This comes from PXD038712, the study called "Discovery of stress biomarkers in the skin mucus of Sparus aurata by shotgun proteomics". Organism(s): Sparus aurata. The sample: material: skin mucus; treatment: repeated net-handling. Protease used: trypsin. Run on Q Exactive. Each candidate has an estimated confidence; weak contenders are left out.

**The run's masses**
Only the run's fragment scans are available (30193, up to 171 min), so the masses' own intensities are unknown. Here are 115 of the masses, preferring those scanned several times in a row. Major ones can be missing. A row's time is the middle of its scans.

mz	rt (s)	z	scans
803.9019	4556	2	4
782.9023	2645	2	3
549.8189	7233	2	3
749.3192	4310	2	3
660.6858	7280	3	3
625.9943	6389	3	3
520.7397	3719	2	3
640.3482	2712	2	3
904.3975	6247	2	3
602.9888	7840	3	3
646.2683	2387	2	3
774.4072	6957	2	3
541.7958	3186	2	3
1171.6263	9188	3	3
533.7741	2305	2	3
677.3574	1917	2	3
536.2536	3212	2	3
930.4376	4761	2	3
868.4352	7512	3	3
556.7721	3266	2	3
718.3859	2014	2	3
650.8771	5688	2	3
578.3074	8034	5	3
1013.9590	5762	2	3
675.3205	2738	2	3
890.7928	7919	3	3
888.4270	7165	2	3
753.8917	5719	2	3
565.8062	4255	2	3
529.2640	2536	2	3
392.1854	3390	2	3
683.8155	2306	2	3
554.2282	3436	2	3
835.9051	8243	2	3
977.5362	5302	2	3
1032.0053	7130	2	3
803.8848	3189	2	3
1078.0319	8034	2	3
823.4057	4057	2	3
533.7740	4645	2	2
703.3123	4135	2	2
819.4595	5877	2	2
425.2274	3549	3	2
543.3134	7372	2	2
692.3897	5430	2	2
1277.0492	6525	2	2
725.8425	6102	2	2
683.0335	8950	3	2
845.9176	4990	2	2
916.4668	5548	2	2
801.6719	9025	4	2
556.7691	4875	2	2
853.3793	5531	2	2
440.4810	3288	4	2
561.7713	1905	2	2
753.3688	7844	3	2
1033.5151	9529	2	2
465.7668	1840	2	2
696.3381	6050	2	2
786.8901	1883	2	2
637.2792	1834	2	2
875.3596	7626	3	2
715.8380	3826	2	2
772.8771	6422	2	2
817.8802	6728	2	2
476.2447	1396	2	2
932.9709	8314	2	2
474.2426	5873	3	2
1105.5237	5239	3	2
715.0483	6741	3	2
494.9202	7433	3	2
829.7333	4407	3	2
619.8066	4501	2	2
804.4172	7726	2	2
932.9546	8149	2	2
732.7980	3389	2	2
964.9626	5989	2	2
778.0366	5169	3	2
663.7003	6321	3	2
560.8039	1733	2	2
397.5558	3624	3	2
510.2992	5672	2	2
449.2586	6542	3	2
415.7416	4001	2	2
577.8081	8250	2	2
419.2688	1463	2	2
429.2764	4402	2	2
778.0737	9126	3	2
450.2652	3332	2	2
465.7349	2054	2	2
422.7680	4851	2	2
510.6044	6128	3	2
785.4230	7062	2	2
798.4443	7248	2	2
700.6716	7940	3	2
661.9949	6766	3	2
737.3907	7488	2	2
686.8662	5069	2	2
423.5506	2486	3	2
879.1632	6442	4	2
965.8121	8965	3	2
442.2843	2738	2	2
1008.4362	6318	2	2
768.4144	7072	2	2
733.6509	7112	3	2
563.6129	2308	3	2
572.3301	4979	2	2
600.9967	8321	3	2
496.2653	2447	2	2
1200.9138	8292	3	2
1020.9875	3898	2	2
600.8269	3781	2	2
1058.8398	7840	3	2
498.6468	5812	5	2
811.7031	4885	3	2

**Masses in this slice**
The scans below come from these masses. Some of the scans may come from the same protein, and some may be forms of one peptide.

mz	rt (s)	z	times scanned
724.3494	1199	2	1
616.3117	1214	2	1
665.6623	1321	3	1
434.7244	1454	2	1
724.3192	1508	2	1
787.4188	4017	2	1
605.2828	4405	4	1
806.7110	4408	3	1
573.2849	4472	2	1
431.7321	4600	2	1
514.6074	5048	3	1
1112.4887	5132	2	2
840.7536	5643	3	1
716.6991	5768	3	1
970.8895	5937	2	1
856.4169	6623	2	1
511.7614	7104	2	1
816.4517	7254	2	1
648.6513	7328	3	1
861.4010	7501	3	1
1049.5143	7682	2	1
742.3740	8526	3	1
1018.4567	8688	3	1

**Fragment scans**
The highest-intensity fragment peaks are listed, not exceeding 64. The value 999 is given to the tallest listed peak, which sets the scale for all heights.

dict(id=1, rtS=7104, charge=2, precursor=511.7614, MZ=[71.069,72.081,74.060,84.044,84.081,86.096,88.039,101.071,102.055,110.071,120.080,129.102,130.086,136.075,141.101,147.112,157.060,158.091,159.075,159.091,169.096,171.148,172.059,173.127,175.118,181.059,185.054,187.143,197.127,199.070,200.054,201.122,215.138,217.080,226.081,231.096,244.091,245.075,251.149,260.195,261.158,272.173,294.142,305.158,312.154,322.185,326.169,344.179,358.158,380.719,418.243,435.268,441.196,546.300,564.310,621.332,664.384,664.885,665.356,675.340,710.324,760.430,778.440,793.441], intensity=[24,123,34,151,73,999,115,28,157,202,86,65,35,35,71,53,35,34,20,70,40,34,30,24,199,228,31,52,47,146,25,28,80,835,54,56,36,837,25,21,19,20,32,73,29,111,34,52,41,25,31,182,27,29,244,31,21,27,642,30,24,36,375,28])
Possible identities:
- DELTELFR | high
Protein: Lymphocyte cytosolic protein 1 (L-plastin) (LCP1, A0A671TQQ4)
Interpreted peaks: {"175.118": "y1", "322.185": "y2", "435.268": "y3", "564.310": "y4", "665.356": "y5", "778.440": "y6", "245.075": "b2", "358.158": "b3", "158.091": "y1-NH3", "305.158": "y2-NH3", "418.243": "y3-NH3", "546.300": "y4-H2O", "760.430": "y6-H2O", "380.719": "y6-H2O++", "441.196": "b4-H2O", "88.039": "a1", "217.080": "a2", "187.143": "int(LT-CO)", "197.127": "int(LT-H2O)", "215.138": "int(LT)", "231.096": "int(TE)", "261.158": "int(LF)", "326.169": "int(ELT-H2O)", "344.179": "int(ELT)", "74.060": "Imm-T", "84.044": "Imm-E-H2O", "86.096": "Imm-L/I", "102.055": "Imm-E", "120.080": "Imm-F"}

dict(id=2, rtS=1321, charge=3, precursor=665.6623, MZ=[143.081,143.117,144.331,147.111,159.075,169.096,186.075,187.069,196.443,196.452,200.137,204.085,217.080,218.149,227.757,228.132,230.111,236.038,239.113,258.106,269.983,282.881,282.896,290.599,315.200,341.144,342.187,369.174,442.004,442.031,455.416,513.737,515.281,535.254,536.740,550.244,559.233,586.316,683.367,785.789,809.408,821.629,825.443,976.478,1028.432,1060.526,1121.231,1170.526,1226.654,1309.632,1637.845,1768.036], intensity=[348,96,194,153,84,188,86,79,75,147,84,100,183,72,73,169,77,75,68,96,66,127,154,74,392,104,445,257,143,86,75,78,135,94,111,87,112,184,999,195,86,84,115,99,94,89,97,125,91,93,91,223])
Possible identities:
- AASEEAKPAEGEAAPAAEPAK | high
Protein: Myristoylated alanine-rich C-kinase substrate (marcksa, A0A671UES0)
Interpreted peaks: {"147.111": "y1", "218.149": "y2", "315.200": "y3", "515.281": "y5", "586.316": "y6", "683.367": "y7", "342.187": "y7++", "825.443": "y9", "143.081": "b2", "230.111": "b3", "559.233": "b6", "1170.526": "b12", "200.137": "y2-H2O", "341.144": "b4-H2O", "159.075": "int(AS)", "169.096": "int(PA)", "187.069": "int(EG)", "217.080": "int(SE)", "258.106": "int(AEG)", "369.174": "int(EAAP)"}

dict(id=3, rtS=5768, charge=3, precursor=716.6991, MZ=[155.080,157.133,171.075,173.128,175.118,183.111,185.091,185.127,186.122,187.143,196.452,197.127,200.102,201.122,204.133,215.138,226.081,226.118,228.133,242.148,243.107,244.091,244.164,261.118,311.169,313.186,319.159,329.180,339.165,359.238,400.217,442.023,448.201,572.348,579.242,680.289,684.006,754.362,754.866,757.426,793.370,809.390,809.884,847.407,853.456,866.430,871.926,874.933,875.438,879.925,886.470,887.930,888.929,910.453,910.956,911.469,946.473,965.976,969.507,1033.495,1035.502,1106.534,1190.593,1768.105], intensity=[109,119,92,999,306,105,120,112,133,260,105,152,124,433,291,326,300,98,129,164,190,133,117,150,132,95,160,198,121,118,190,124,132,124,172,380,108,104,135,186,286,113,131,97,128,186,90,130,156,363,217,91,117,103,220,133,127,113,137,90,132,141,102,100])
Possible identities:
- SLQALQTDGKAEIITMEDGK | high
Protein: Vacuolar protein-sorting-associated protein 25 (VPS25, A0A671YDV4)
Interpreted peaks: {"204.133": "y2", "319.159": "y3", "448.201": "y4", "579.242": "y5", "680.289": "y6", "793.370": "y7", "1035.502": "y9", "1106.534": "y10", "754.362": "y14++", "874.933": "y16++", "910.453": "y17++", "201.122": "b2", "329.180": "b3", "400.217": "b4", "186.122": "y2-H2O", "809.390": "y15-H2O++", "809.884": "y15-NH3++", "866.430": "y16-NH3++", "965.976": "y18-NH3++", "183.111": "b2-H2O", "311.169": "b3-H2O", "173.128": "a2", "157.133": "int(AL-CO)", "185.127": "int(AL)", "187.143": "int(IT-CO)", "197.127": "int(IT-H2O)", "200.102": "int(QA)", "215.138": "int(IT)", "242.148": "int(LQ)", "313.186": "int(LQA)", "754.866": "y14++ M+1", "875.438": "y16++ M+1", "910.956": "y17++ M+1"}

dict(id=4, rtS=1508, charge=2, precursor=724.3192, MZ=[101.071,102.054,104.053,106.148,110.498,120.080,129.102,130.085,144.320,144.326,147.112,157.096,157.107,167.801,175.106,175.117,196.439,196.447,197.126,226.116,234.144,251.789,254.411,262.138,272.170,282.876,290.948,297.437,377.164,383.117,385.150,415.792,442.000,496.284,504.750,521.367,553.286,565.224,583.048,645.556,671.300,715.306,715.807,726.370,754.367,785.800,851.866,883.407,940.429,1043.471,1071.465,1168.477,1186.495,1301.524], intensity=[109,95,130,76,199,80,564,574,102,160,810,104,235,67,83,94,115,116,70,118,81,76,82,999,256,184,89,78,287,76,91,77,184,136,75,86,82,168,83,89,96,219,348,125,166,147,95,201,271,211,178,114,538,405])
Possible identities:
- RPIEEEEGMDDK | high
Protein: Interleukin enhancer binding factor 3b (ILF3, A0A671Y3T2)
Interpreted peaks: {"147.112": "y1", "262.138": "y2", "377.164": "y3", "565.224": "y5", "496.284": "b4", "754.367": "b6", "883.407": "b7", "940.429": "b8", "1071.465": "b9", "1186.495": "b10", "1301.524": "b11", "129.102": "y1-H2O", "130.085": "y1-NH3", "1168.477": "b10-H2O", "726.370": "a6", "1043.471": "a9", "715.306": "precursor-H2O++", "715.807": "precursor-NH3++", "102.054": "Imm-E", "104.053": "Imm-M"}

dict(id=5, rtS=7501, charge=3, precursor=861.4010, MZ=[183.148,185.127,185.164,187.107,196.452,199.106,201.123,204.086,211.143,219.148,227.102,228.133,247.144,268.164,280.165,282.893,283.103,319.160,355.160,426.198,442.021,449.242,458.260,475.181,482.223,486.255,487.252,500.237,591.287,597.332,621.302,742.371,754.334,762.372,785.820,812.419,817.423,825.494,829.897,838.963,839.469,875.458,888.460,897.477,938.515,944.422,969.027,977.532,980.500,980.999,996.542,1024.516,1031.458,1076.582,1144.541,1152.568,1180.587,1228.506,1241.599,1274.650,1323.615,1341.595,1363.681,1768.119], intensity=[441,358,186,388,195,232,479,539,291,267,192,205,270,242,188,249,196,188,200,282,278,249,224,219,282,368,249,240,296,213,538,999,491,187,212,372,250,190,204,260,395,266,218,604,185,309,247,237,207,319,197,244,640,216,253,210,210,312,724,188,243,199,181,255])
Possible identities:
- DPQPTTNPFDDIPLSSDPSADQPK | fairly high
Protein: Rab11 family-interacting protein 1-like (rab11fip1a, A0A671U9P5)
Interpreted peaks: {"487.252": "y4", "742.371": "y7", "944.422": "y9", "1031.458": "y10", "1144.541": "y11", "1241.599": "y12", "621.302": "y12++", "754.334": "b7", "1228.506": "b11", "1341.595": "b12", "475.181": "int(PFDD)", "500.237": "int(PLSSD)"}

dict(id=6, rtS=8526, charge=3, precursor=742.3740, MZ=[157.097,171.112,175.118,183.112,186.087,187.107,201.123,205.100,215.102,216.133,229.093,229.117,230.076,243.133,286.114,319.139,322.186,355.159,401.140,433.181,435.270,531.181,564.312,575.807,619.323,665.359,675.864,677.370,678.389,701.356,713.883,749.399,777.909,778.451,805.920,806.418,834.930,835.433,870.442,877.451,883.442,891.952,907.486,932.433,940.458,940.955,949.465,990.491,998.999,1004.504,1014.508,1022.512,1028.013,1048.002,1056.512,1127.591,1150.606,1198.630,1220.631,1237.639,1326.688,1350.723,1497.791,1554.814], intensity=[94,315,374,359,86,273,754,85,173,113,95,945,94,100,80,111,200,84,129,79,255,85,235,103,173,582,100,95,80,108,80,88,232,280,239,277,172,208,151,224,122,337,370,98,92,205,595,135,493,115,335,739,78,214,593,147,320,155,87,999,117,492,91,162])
Against scan 1, this peptide measures about 1202.59 Da heavier. Shared peaks include that scan's y1, y2, y3, y4, y5 and y6.
Possible identities:
- IDVDNNGFISKDELTELFR | high
Protein: Lymphocyte cytosolic protein 1 (L-plastin) (LCP1, A0A671TQQ4)
Interpreted peaks: {"175.118": "y1", "322.186": "y2", "435.270": "y3", "564.312": "y4", "665.359": "y5", "778.451": "y6", "907.486": "y7", "1022.512": "y8", "1150.606": "y9", "575.807": "y9++", "1237.639": "y10", "619.323": "y10++", "1350.723": "y11", "675.864": "y11++", "1497.791": "y12", "749.399": "y12++", "1554.814": "y13", "777.909": "y13++", "834.930": "y14++", "891.952": "y15++", "949.465": "y16++", "998.999": "y17++", "1056.512": "y18++", "229.117": "b2", "1004.504": "y8-H2O", "883.442": "y15-NH3++", "940.458": "y16-H2O++", "940.955": "y16-NH3++", "990.491": "y17-NH3++", "1048.002": "y18-NH3++", "201.123": "a2", "187.107": "int(DV-CO)", "215.102": "int(DV)", "216.133": "int(SK)", "229.093": "int(NN)", "230.076": "int(DN)", "243.133": "int(EL)", "286.114": "int(NNG)", "319.139": "int(NGF)", "401.140": "int(DNNG)", "433.181": "int(NNGF)", "835.433": "y14++ M+1"}

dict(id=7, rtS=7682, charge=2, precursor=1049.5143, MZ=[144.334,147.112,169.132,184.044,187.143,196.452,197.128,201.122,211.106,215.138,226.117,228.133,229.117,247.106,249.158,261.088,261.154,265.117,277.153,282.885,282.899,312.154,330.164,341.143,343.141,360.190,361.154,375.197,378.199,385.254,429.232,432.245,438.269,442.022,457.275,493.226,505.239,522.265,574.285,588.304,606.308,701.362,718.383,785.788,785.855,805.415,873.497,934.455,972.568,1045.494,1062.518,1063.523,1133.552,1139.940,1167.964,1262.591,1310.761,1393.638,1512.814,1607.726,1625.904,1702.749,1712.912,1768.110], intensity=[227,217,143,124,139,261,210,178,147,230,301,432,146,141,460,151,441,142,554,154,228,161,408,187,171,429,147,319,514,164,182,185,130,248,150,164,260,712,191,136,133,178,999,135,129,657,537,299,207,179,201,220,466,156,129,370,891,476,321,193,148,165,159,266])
Possible identities:
- LYTLDVMEAQESPVFNNK | high
Protein: Vacuolar protein-sorting-associated protein 25 (VPS25, A0A671YDV4)
Interpreted peaks: {"147.112": "y1", "261.154": "y2", "375.197": "y3", "522.265": "y4", "718.383": "y6", "805.415": "y7", "934.455": "y8", "1062.518": "y9", "1133.552": "y10", "1262.591": "y11", "1393.638": "y12", "1607.726": "y14", "277.153": "b2", "378.199": "b3", "606.308": "b5", "505.239": "y4-NH3", "701.362": "y6-NH3", "1045.494": "y9-NH3", "360.190": "b3-H2O", "588.304": "b5-H2O", "249.158": "a2", "169.132": "int(PV-CO)", "187.143": "int(TL-CO)", "197.128": "int(PV)", "201.122": "int(LD-CO)", "215.138": "int(TL)", "229.117": "int(LD)", "247.106": "int(YT-H2O)", "261.088": "int(ME)", "265.117": "int(YT)", "312.154": "int(TLD-H2O)", "330.164": "int(TLD)", "429.232": "int(TLDV)", "493.226": "int(YTLD)", "1063.523": "y9 M+1"}

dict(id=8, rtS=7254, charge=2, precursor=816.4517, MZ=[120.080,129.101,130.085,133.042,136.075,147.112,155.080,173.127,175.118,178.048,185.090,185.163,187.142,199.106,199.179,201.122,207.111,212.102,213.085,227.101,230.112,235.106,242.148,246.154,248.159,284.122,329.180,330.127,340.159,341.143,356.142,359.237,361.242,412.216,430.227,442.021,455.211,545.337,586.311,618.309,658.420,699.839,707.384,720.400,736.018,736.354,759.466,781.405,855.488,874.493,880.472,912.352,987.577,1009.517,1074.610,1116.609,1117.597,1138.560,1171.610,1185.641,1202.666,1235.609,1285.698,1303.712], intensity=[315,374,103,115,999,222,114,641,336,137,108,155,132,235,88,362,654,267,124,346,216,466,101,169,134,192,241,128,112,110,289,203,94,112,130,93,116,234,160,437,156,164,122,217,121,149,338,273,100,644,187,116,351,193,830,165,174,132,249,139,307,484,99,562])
Possible identities:
- SLQTQSLDTLSVLAR | high
Protein: Importin 4 (IPO4, A0A671VLU9)
Interpreted peaks: {"175.118": "y1", "246.154": "y2", "359.237": "y3", "545.337": "y5", "658.420": "y6", "759.466": "y7", "874.493": "y8", "987.577": "y9", "1074.610": "y10", "1202.666": "y11", "1303.712": "y12", "201.122": "b2", "329.180": "b3", "430.227": "b4", "1185.641": "y11-NH3", "1285.698": "y12-H2O", "707.384": "y13-H2O++", "412.216": "b4-H2O", "173.127": "a2"}
Likely also present: SFYPEEVSSM[Oxidation]VLTK (2+, m/z 816.89): y1 147.112, b2 235.106, y2 248.159, y3 361.242, y7 781.405, y8 880.472, y9 1009.517, y10 1138.560, y11 1235.609

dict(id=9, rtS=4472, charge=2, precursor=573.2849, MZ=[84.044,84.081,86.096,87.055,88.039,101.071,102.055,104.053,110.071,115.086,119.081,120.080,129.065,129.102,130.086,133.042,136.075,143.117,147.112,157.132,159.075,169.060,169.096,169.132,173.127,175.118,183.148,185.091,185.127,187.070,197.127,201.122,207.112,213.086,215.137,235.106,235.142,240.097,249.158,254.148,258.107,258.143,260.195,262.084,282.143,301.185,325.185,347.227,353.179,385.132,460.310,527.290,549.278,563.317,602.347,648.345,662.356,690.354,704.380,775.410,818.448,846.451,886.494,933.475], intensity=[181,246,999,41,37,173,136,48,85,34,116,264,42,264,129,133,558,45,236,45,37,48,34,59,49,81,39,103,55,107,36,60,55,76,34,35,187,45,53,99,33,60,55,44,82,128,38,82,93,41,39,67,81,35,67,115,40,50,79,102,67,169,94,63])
Possible identities:
- DPDGLVC[Carbamidomethyl]TLR | high
Protein: Tyrosine-protein kinase (ZAP70, A0A671XK92)
Interpreted peaks: {"175.118": "y1", "549.278": "y4", "648.345": "y5", "818.448": "y7", "933.475": "y8", "213.086": "b2", "385.132": "b4", "88.039": "a1", "185.091": "a2", "86.096": "Imm-L/I", "133.042": "Imm-C(cam)"}

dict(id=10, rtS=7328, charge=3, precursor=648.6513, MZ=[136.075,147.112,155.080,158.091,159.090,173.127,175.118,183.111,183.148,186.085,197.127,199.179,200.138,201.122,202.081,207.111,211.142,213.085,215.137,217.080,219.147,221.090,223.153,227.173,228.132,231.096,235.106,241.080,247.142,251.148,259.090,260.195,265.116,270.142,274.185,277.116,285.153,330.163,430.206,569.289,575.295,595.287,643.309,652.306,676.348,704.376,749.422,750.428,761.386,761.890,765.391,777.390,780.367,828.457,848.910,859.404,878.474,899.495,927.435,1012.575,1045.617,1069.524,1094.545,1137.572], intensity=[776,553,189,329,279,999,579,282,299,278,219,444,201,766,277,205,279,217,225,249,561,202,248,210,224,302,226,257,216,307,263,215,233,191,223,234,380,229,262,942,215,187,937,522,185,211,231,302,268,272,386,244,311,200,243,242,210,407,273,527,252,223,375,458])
Possible identities:
- EEASFELPLFHPGNAER isolated at M+1 | fairly high
Protein: Rab11 family-interacting protein 1-like (rab11fip1a, A0A671U9P5)
Interpreted peaks: {"175.118": "y1", "643.309": "y6", "780.367": "y7", "927.435": "y8", "1137.572": "y10", "569.289": "y10++", "259.090": "b2", "158.091": "y1-NH3", "241.080": "b2-H2O", "231.096": "a2"}

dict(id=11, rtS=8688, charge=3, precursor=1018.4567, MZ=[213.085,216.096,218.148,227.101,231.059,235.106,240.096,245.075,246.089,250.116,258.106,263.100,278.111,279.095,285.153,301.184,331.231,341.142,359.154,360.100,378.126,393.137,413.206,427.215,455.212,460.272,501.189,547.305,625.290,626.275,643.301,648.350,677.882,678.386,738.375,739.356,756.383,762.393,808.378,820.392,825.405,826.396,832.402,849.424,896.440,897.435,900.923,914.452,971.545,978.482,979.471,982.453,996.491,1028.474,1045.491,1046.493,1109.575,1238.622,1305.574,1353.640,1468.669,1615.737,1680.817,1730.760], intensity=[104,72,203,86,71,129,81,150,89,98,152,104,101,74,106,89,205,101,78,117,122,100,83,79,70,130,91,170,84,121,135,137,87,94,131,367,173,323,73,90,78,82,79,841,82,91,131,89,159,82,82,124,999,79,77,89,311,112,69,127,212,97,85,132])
Possible identities: no peptide assigned

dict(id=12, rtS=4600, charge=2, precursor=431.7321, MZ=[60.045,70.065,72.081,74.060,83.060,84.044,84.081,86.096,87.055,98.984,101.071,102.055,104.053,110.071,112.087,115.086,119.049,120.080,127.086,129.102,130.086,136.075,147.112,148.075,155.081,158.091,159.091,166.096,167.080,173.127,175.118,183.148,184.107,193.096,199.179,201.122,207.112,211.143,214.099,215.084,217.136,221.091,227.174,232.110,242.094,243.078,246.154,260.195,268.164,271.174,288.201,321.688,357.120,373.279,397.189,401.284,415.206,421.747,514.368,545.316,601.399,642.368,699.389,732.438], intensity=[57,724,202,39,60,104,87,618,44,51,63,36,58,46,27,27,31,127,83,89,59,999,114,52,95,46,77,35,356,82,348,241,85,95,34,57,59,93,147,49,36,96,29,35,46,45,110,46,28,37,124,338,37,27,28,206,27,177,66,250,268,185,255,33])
Possible identities:
- YGPLWAR | high
Protein: Galactose-specific lectin nattectin-like (LOC115584950, A0A671U3W7)
Interpreted peaks: {"175.118": "y1", "246.154": "y2", "545.316": "y4", "642.368": "y5", "321.688": "y5++", "699.389": "y6", "221.091": "b2", "158.091": "y1-NH3", "415.206": "y3-NH3", "193.096": "a2", "127.086": "int(GP-CO)", "155.081": "int(GP)", "183.148": "int(PL-CO)", "211.143": "int(PL)", "268.164": "int(GPL)", "70.065": "Imm-P", "86.096": "Imm-L/I", "112.087": "Imm-R-NH3", "136.075": "Imm-Y", "159.091": "Imm-W"}
Likely also present: QMSLLLR (2+, m/z 430.75): y2 288.201, y3 401.284, y4 514.368, y5 601.399, y6 732.438

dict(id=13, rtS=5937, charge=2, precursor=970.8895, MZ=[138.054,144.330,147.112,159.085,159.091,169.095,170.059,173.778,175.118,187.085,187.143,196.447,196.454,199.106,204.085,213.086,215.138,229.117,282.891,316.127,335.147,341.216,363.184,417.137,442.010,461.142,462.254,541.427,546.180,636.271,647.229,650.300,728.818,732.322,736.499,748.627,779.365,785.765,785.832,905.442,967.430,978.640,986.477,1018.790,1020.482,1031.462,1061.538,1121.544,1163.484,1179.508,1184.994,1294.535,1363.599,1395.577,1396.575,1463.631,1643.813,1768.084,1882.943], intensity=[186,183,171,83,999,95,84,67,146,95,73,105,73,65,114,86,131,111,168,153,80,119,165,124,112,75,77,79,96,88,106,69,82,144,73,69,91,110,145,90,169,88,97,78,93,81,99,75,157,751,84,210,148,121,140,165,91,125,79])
Possible identities:
- DDWETDPDFENDVSEK | high
Protein: Cortactin (CTTN, A0A671XRS5)
Interpreted peaks: {"147.112": "y1", "363.184": "y3", "462.254": "y4", "967.430": "y8", "1179.508": "y10", "1294.535": "y11", "1395.577": "y12", "417.137": "b3", "546.180": "b4", "647.229": "b5", "159.091": "Imm-W", "1396.575": "y12 M+1"}

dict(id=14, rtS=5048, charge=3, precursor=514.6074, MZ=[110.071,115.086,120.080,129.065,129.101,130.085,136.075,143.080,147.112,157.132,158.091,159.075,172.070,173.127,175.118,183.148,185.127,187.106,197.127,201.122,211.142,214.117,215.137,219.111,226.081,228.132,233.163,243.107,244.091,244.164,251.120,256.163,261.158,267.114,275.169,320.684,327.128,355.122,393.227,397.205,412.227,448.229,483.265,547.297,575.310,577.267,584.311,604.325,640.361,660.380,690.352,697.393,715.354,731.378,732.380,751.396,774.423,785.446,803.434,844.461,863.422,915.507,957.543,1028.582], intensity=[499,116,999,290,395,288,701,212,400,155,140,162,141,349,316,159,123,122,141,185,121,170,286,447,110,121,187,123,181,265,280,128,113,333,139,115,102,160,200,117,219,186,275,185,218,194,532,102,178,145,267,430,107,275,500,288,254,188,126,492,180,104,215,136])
Possible identities:
- AGNEAAALFLATHGAK | high
Protein: Ankyrin repeat and FYVE domain containing 1 (ANKFY1, A0A671U098)
Interpreted peaks: {"147.112": "y1", "275.169": "y3", "412.227": "y4", "584.311": "y6", "697.393": "y7", "844.461": "y8", "957.543": "y9", "1028.582": "y10", "129.065": "b2", "243.107": "b3", "129.101": "y1-H2O", "130.085": "y1-NH3", "201.122": "y2-NH3", "226.081": "b3-NH3", "355.122": "b4-NH3", "214.117": "int(AAA)", "256.163": "int(AAL)", "110.071": "Imm-H", "120.080": "Imm-F"}
Likely also present: QRYEILTPNAIPK (3+, m/z 514.96): y2 244.164, b3 448.229, b4 577.267, b5 690.352, b6 803.434

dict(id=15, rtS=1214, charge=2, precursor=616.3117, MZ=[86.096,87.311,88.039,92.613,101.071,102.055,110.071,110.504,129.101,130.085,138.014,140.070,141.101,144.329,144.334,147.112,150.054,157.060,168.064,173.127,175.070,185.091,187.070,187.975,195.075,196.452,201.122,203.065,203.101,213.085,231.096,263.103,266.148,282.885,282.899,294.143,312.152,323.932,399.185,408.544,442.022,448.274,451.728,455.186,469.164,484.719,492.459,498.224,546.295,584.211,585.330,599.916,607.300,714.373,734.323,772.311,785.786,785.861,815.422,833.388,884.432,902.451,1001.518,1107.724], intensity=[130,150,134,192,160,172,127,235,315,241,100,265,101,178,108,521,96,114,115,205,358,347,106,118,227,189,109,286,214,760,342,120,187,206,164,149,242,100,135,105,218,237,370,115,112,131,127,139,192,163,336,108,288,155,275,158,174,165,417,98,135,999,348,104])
Possible identities:
- ETVSTEHTSLK | high
Protein: Cortactin (CTTN, A0A671XRS5)
Interpreted peaks: {"147.112": "y1", "448.274": "y4", "585.330": "y5", "714.373": "y6", "815.422": "y7", "902.451": "y8", "451.728": "y8++", "1001.518": "y9", "231.096": "b2", "129.101": "y1-H2O", "130.085": "y1-NH3", "213.085": "b2-H2O", "312.152": "b3-H2O", "399.185": "b4-H2O", "102.055": "a1", "203.101": "a2", "607.300": "precursor-H2O++", "173.127": "int(TV-CO)", "201.122": "int(TV)", "455.186": "int(STEH)", "86.096": "Imm-L/I", "110.071": "Imm-H"}

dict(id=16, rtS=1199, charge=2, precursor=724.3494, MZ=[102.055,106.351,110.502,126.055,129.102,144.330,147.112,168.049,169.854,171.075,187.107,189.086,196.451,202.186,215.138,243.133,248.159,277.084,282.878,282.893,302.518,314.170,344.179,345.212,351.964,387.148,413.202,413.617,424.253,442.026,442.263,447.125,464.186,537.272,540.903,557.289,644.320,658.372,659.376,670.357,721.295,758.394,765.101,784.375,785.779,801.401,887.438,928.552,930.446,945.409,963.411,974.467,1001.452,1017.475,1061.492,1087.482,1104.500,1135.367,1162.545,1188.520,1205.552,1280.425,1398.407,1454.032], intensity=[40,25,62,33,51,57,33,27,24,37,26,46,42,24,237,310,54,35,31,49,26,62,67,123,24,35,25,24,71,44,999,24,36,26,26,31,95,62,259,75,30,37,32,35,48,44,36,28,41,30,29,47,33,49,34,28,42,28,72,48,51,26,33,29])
Possible identities: no confident match

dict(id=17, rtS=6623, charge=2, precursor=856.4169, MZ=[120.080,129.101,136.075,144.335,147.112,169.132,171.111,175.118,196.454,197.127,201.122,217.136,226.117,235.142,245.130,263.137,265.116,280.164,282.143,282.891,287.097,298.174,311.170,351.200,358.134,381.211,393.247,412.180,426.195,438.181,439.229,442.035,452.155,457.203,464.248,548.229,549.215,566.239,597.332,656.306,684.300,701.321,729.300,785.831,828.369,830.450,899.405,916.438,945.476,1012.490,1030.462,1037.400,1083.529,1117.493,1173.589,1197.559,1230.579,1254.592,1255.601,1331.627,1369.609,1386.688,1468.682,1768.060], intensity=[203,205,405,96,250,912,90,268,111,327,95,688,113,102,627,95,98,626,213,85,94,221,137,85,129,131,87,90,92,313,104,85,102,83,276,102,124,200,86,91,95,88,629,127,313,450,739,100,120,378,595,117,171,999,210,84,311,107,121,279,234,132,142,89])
Possible identities:
- [Acetyl]-AAPVTISPEEEEELR | fairly high
Protein: Lymphocyte cytosolic protein 1 (L-plastin) (LCP1, A0A671TQQ4)
Interpreted peaks: {"175.118": "y1", "1030.462": "y8", "1117.493": "y9", "1230.579": "y10", "1331.627": "y11", "282.143": "b3", "381.211": "b4", "464.248": "b5-H2O", "280.164": "int(PVT-H2O)", "298.174": "int(PVT)"}

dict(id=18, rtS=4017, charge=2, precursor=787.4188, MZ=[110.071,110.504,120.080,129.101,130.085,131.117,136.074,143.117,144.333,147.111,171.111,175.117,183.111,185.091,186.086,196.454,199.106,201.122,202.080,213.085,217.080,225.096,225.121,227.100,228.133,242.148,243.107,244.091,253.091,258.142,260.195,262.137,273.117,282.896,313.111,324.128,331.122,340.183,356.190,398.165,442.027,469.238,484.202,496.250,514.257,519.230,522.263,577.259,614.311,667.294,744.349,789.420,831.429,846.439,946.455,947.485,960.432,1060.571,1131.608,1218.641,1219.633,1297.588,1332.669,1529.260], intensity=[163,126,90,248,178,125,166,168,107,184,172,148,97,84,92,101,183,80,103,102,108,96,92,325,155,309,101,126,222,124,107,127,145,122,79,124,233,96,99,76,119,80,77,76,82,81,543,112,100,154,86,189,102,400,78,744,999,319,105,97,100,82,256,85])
Possible identities:
- LQNSAITGPAVPYSR | high
Protein: E3 ubiquitin-protein ligase (NEDD4, A0A671YKQ8)
Interpreted peaks: {"175.117": "y1", "522.263": "y4", "789.420": "y7", "846.439": "y8", "947.485": "y9", "1060.571": "y10", "1131.608": "y11", "1218.641": "y12", "1332.669": "y13", "242.148": "b2", "356.190": "b3", "514.257": "b5", "225.121": "b2-NH3", "496.250": "b5-H2O", "273.117": "int(NSA)", "136.074": "Imm-Y"}

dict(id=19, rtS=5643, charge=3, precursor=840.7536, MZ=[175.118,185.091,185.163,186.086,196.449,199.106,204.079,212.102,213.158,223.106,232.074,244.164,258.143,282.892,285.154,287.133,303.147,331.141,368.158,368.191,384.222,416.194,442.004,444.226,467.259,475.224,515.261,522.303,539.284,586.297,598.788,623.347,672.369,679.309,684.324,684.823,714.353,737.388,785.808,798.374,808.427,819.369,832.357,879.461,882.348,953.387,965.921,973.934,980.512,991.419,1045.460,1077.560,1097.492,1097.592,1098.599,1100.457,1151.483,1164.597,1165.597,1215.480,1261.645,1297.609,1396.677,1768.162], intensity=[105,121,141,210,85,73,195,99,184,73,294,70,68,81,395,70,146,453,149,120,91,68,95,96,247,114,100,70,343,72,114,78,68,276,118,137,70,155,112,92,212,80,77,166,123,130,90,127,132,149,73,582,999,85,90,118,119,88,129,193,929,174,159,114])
Possible identities:
- C[Carbamidomethyl]AVLAAQTTGQGTPSPTAANTFISR | high
Protein: Ankyrin repeat and FYVE domain containing 1 (ANKFY1, A0A671U098)
Interpreted peaks: {"175.118": "y1", "522.303": "y4", "623.347": "y5", "737.388": "y6", "808.427": "y7", "879.461": "y8", "980.512": "y9", "1077.560": "y10", "539.284": "y10++", "1164.597": "y11", "1261.645": "y12", "232.074": "b2", "331.141": "b3", "444.226": "b4", "515.261": "b5", "586.297": "b6", "714.353": "b7", "798.374": "b8-NH3", "204.079": "a2", "303.147": "a3", "185.091": "int(PS)", "185.163": "int(VL-CO)", "186.086": "int(GQ)", "199.106": "int(TP)", "213.158": "int(VL)", "287.133": "int(TGQ)", "384.222": "int(LAAQ)"}

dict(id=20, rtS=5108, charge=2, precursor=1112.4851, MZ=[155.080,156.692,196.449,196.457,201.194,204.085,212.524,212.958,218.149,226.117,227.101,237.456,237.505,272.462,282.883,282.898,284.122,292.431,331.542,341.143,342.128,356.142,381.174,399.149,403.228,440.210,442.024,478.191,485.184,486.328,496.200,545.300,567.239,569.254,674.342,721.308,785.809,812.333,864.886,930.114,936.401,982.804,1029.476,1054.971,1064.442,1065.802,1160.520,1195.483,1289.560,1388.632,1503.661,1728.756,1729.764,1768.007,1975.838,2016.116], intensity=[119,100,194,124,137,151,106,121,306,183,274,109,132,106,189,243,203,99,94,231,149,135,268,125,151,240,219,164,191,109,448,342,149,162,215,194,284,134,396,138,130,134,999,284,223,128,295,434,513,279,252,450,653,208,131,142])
Possible identities:
- DPGPEPQDVEMPEEEAANAAK | high
Protein: 26S proteasome non-ATPase regulatory subunit 3 (PSMD3, A0A671WHM3)
Interpreted peaks: {"218.149": "y2", "403.228": "y4", "545.300": "y6", "674.342": "y7", "1029.476": "y10", "1160.520": "y11", "1289.560": "y12", "1388.632": "y13", "1503.661": "y14", "1728.756": "y16", "864.886": "y16++", "1054.971": "y20++", "496.200": "b5", "721.308": "b7", "1064.442": "b10", "1195.483": "b11", "478.191": "b5-H2O", "155.080": "int(PG)", "226.117": "int(PQ)", "227.101": "int(PE)", "284.122": "int(GPE)", "341.143": "int(PQD)", "356.142": "int(PEE)", "381.174": "int(PGPE)", "440.210": "int(PQDV)", "485.184": "int(PEEE)", "567.239": "int(PEPQD)", "569.254": "int(PQDVE)", "1729.764": "y16 M+1"}

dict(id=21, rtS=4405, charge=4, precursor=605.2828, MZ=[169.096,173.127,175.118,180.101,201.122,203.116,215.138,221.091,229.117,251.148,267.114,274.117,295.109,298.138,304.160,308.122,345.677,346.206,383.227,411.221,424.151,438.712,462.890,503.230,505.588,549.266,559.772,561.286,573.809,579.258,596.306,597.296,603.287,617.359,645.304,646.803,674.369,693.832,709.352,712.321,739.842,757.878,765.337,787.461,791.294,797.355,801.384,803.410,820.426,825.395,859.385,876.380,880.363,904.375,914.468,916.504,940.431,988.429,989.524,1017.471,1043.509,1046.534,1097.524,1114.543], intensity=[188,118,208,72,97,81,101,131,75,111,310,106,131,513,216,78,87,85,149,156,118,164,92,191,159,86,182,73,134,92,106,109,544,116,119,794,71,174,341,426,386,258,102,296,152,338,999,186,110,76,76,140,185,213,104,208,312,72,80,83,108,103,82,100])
Possible identities:
- KPENQDIDWSSIEGETREER | high
Protein: Lymphocyte cytosolic protein 1 (L-plastin) (LCP1, A0A671TQQ4)
Interpreted peaks: {"175.118": "y1", "304.160": "y2", "345.677": "y5++", "438.712": "y7++", "503.230": "y8++", "559.772": "y9++", "603.287": "y10++", "646.803": "y11++", "739.842": "y12++", "797.355": "y13++", "597.296": "b5", "712.321": "b6", "940.431": "b8", "801.384": "y6-H2O", "859.385": "y7-NH3", "988.429": "y8-NH3", "169.096": "b3-H2O++", "173.127": "int(SI-CO)", "201.122": "int(SI)", "229.117": "int(DI)", "274.117": "int(WS)"}

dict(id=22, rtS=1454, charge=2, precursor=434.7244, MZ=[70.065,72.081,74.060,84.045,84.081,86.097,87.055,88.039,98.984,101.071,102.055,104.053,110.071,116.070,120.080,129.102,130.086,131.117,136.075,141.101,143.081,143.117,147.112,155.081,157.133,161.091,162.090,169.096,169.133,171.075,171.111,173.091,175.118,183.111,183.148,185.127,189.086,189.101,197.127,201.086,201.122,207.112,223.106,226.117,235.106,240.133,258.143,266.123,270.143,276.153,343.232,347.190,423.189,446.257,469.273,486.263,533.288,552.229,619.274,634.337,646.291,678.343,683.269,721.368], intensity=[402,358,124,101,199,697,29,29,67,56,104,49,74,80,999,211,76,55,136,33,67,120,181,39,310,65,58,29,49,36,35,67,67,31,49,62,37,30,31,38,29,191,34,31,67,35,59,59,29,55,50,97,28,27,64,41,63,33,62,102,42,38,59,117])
Possible identities:
- FSTSVAEK | high
Protein: Rab11 family-interacting protein 1-like (rab11fip1a, A0A671U9P5)
Interpreted peaks: {"147.112": "y1", "276.153": "y2", "347.190": "y3", "446.257": "y4", "533.288": "y5", "634.337": "y6", "721.368": "y7", "235.106": "b2", "423.189": "b4", "129.102": "y1-H2O", "130.086": "y1-NH3", "258.143": "y2-H2O", "207.112": "a2", "72.081": "Imm-V", "74.060": "Imm-T", "84.045": "Imm-E-H2O", "84.081": "Imm-K-NH3", "102.055": "Imm-E", "120.080": "Imm-F"}

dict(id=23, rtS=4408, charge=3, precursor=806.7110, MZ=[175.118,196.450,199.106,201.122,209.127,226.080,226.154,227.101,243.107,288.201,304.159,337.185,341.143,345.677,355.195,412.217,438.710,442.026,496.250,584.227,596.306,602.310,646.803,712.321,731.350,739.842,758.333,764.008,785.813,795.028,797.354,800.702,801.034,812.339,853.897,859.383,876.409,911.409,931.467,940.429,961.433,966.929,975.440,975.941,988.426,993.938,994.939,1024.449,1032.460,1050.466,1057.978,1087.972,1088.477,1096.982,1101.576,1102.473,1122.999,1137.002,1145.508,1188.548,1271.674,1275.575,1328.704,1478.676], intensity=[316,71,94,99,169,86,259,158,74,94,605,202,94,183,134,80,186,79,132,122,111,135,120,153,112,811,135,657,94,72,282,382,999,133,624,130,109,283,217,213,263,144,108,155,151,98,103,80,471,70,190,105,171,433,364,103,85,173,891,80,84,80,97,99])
The same neutral mass as scan 21, in a different charge state and at about the same time. Recurring here: scan 21's b8, y1, y2, y5++, y7++, y11++, y12++ and y13++.
Possible identities:
- KPENQDIDWSSIEGETREER | high
Protein: Lymphocyte cytosolic protein 1 (L-plastin) (LCP1, A0A671TQQ4)
Interpreted peaks: {"175.118": "y1", "304.159": "y2", "345.677": "y5++", "876.409": "y7", "438.710": "y7++", "646.803": "y11++", "1478.676": "y12", "739.842": "y12++", "797.354": "y13++", "853.897": "y14++", "911.409": "y15++", "975.440": "y16++", "1032.460": "y17++", "1096.982": "y18++", "1145.508": "y19++", "764.008": "y19+++", "226.154": "b2", "355.195": "b3", "712.321": "b6", "940.429": "b8", "1057.978": "b18++", "859.383": "y7-NH3", "988.426": "y8-NH3", "1188.548": "y10-NH3", "1275.575": "y11-NH3", "966.929": "y16-NH3++", "1087.972": "y18-H2O++", "1088.477": "y18-NH3++", "1137.002": "y19-NH3++", "209.127": "b2-NH3", "337.185": "b3-H2O", "800.702": "precursor-H2O+++", "801.034": "precursor-NH3+++", "199.106": "int(PE-CO)", "201.122": "int(SI)", "227.101": "int(PE)", "243.107": "int(NQ)", "341.143": "int(PEN)", "584.227": "int(PENQD)", "975.941": "y16++ M+1"}

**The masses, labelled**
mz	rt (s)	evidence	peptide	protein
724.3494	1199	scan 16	unlabelled	-
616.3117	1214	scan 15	ETVSTEHTSLK	CTTN
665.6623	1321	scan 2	AASEEAKPAEGEAAPAAEPAK	marcksa
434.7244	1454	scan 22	FSTSVAEK	rab11fip1a
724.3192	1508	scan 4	RPIEEEEGMDDK	ILF3
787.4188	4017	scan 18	LQNSAITGPAVPYSR	NEDD4
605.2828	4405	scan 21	KPENQDIDWSSIEGETREER	LCP1
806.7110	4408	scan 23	KPENQDIDWSSIEGETREER	LCP1
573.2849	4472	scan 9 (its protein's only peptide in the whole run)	DPDGLVC[Carbamidomethyl]TLR	ZAP70 (rests on one peptide)
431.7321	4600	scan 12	YGPLWAR	Galactose-specific lectin nattectin-like (A0A671U3W7)
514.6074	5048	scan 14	AGNEAAALFLATHGAK	ANKFY1
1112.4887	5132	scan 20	DPGPEPQDVEMPEEEAANAAK	PSMD3
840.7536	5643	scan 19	C[Carbamidomethyl]AVLAAQTTGQGTPSPTAANTFISR	ANKFY1
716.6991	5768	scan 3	SLQALQTDGKAEIITMEDGK	VPS25
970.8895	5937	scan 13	DDWETDPDFENDVSEK	CTTN
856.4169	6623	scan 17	[Acetyl]-AAPVTISPEEEEELR	LCP1
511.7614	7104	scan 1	DELTELFR	LCP1
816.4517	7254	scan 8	SLQTQSLDTLSVLAR	IPO4
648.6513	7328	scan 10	EEASFELPLFHPGNAER isolated at M+1	rab11fip1a
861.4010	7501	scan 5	DPQPTTNPFDDIPLSSDPSADQPK	rab11fip1a
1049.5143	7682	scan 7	LYTLDVMEAQESPVFNNK	VPS25
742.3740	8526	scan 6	IDVDNNGFISKDELTELFR	LCP1
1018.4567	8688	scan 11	unlabelled	-

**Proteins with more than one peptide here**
- Scans 1, 6, 17, 21 and 23: 4 peptides of Lymphocyte cytosolic protein 1 (L-plastin) (LCP1, A0A671TQQ4). These scans cover residues 2-16, 22-40 and 373-392 of its 508 residues.
- Scans 3 and 7: 2 peptides of Vacuolar protein-sorting-associated protein 25 (VPS25, A0A671YDV4). These scans cover residues 80-97 and 186-205 of its 210 residues.
- Scans 5, 10 and 22: 3 peptides of Rab11 family-interacting protein 1-like (rab11fip1a, A0A671U9P5). These scans cover residues 47-54, 62-78 and 498-521 of its 1234 residues.
- Scans 13 and 15: 2 peptides of Cortactin (CTTN, A0A671XRS5). These scans cover residues 31-46 and 71-81 of its 528 residues.
- Scans 14 and 19: 2 peptides of Ankyrin repeat and FYVE domain containing 1 (ANKFY1, A0A671U098). These scans cover residues 35-59 and 475-490 of its 1167 residues.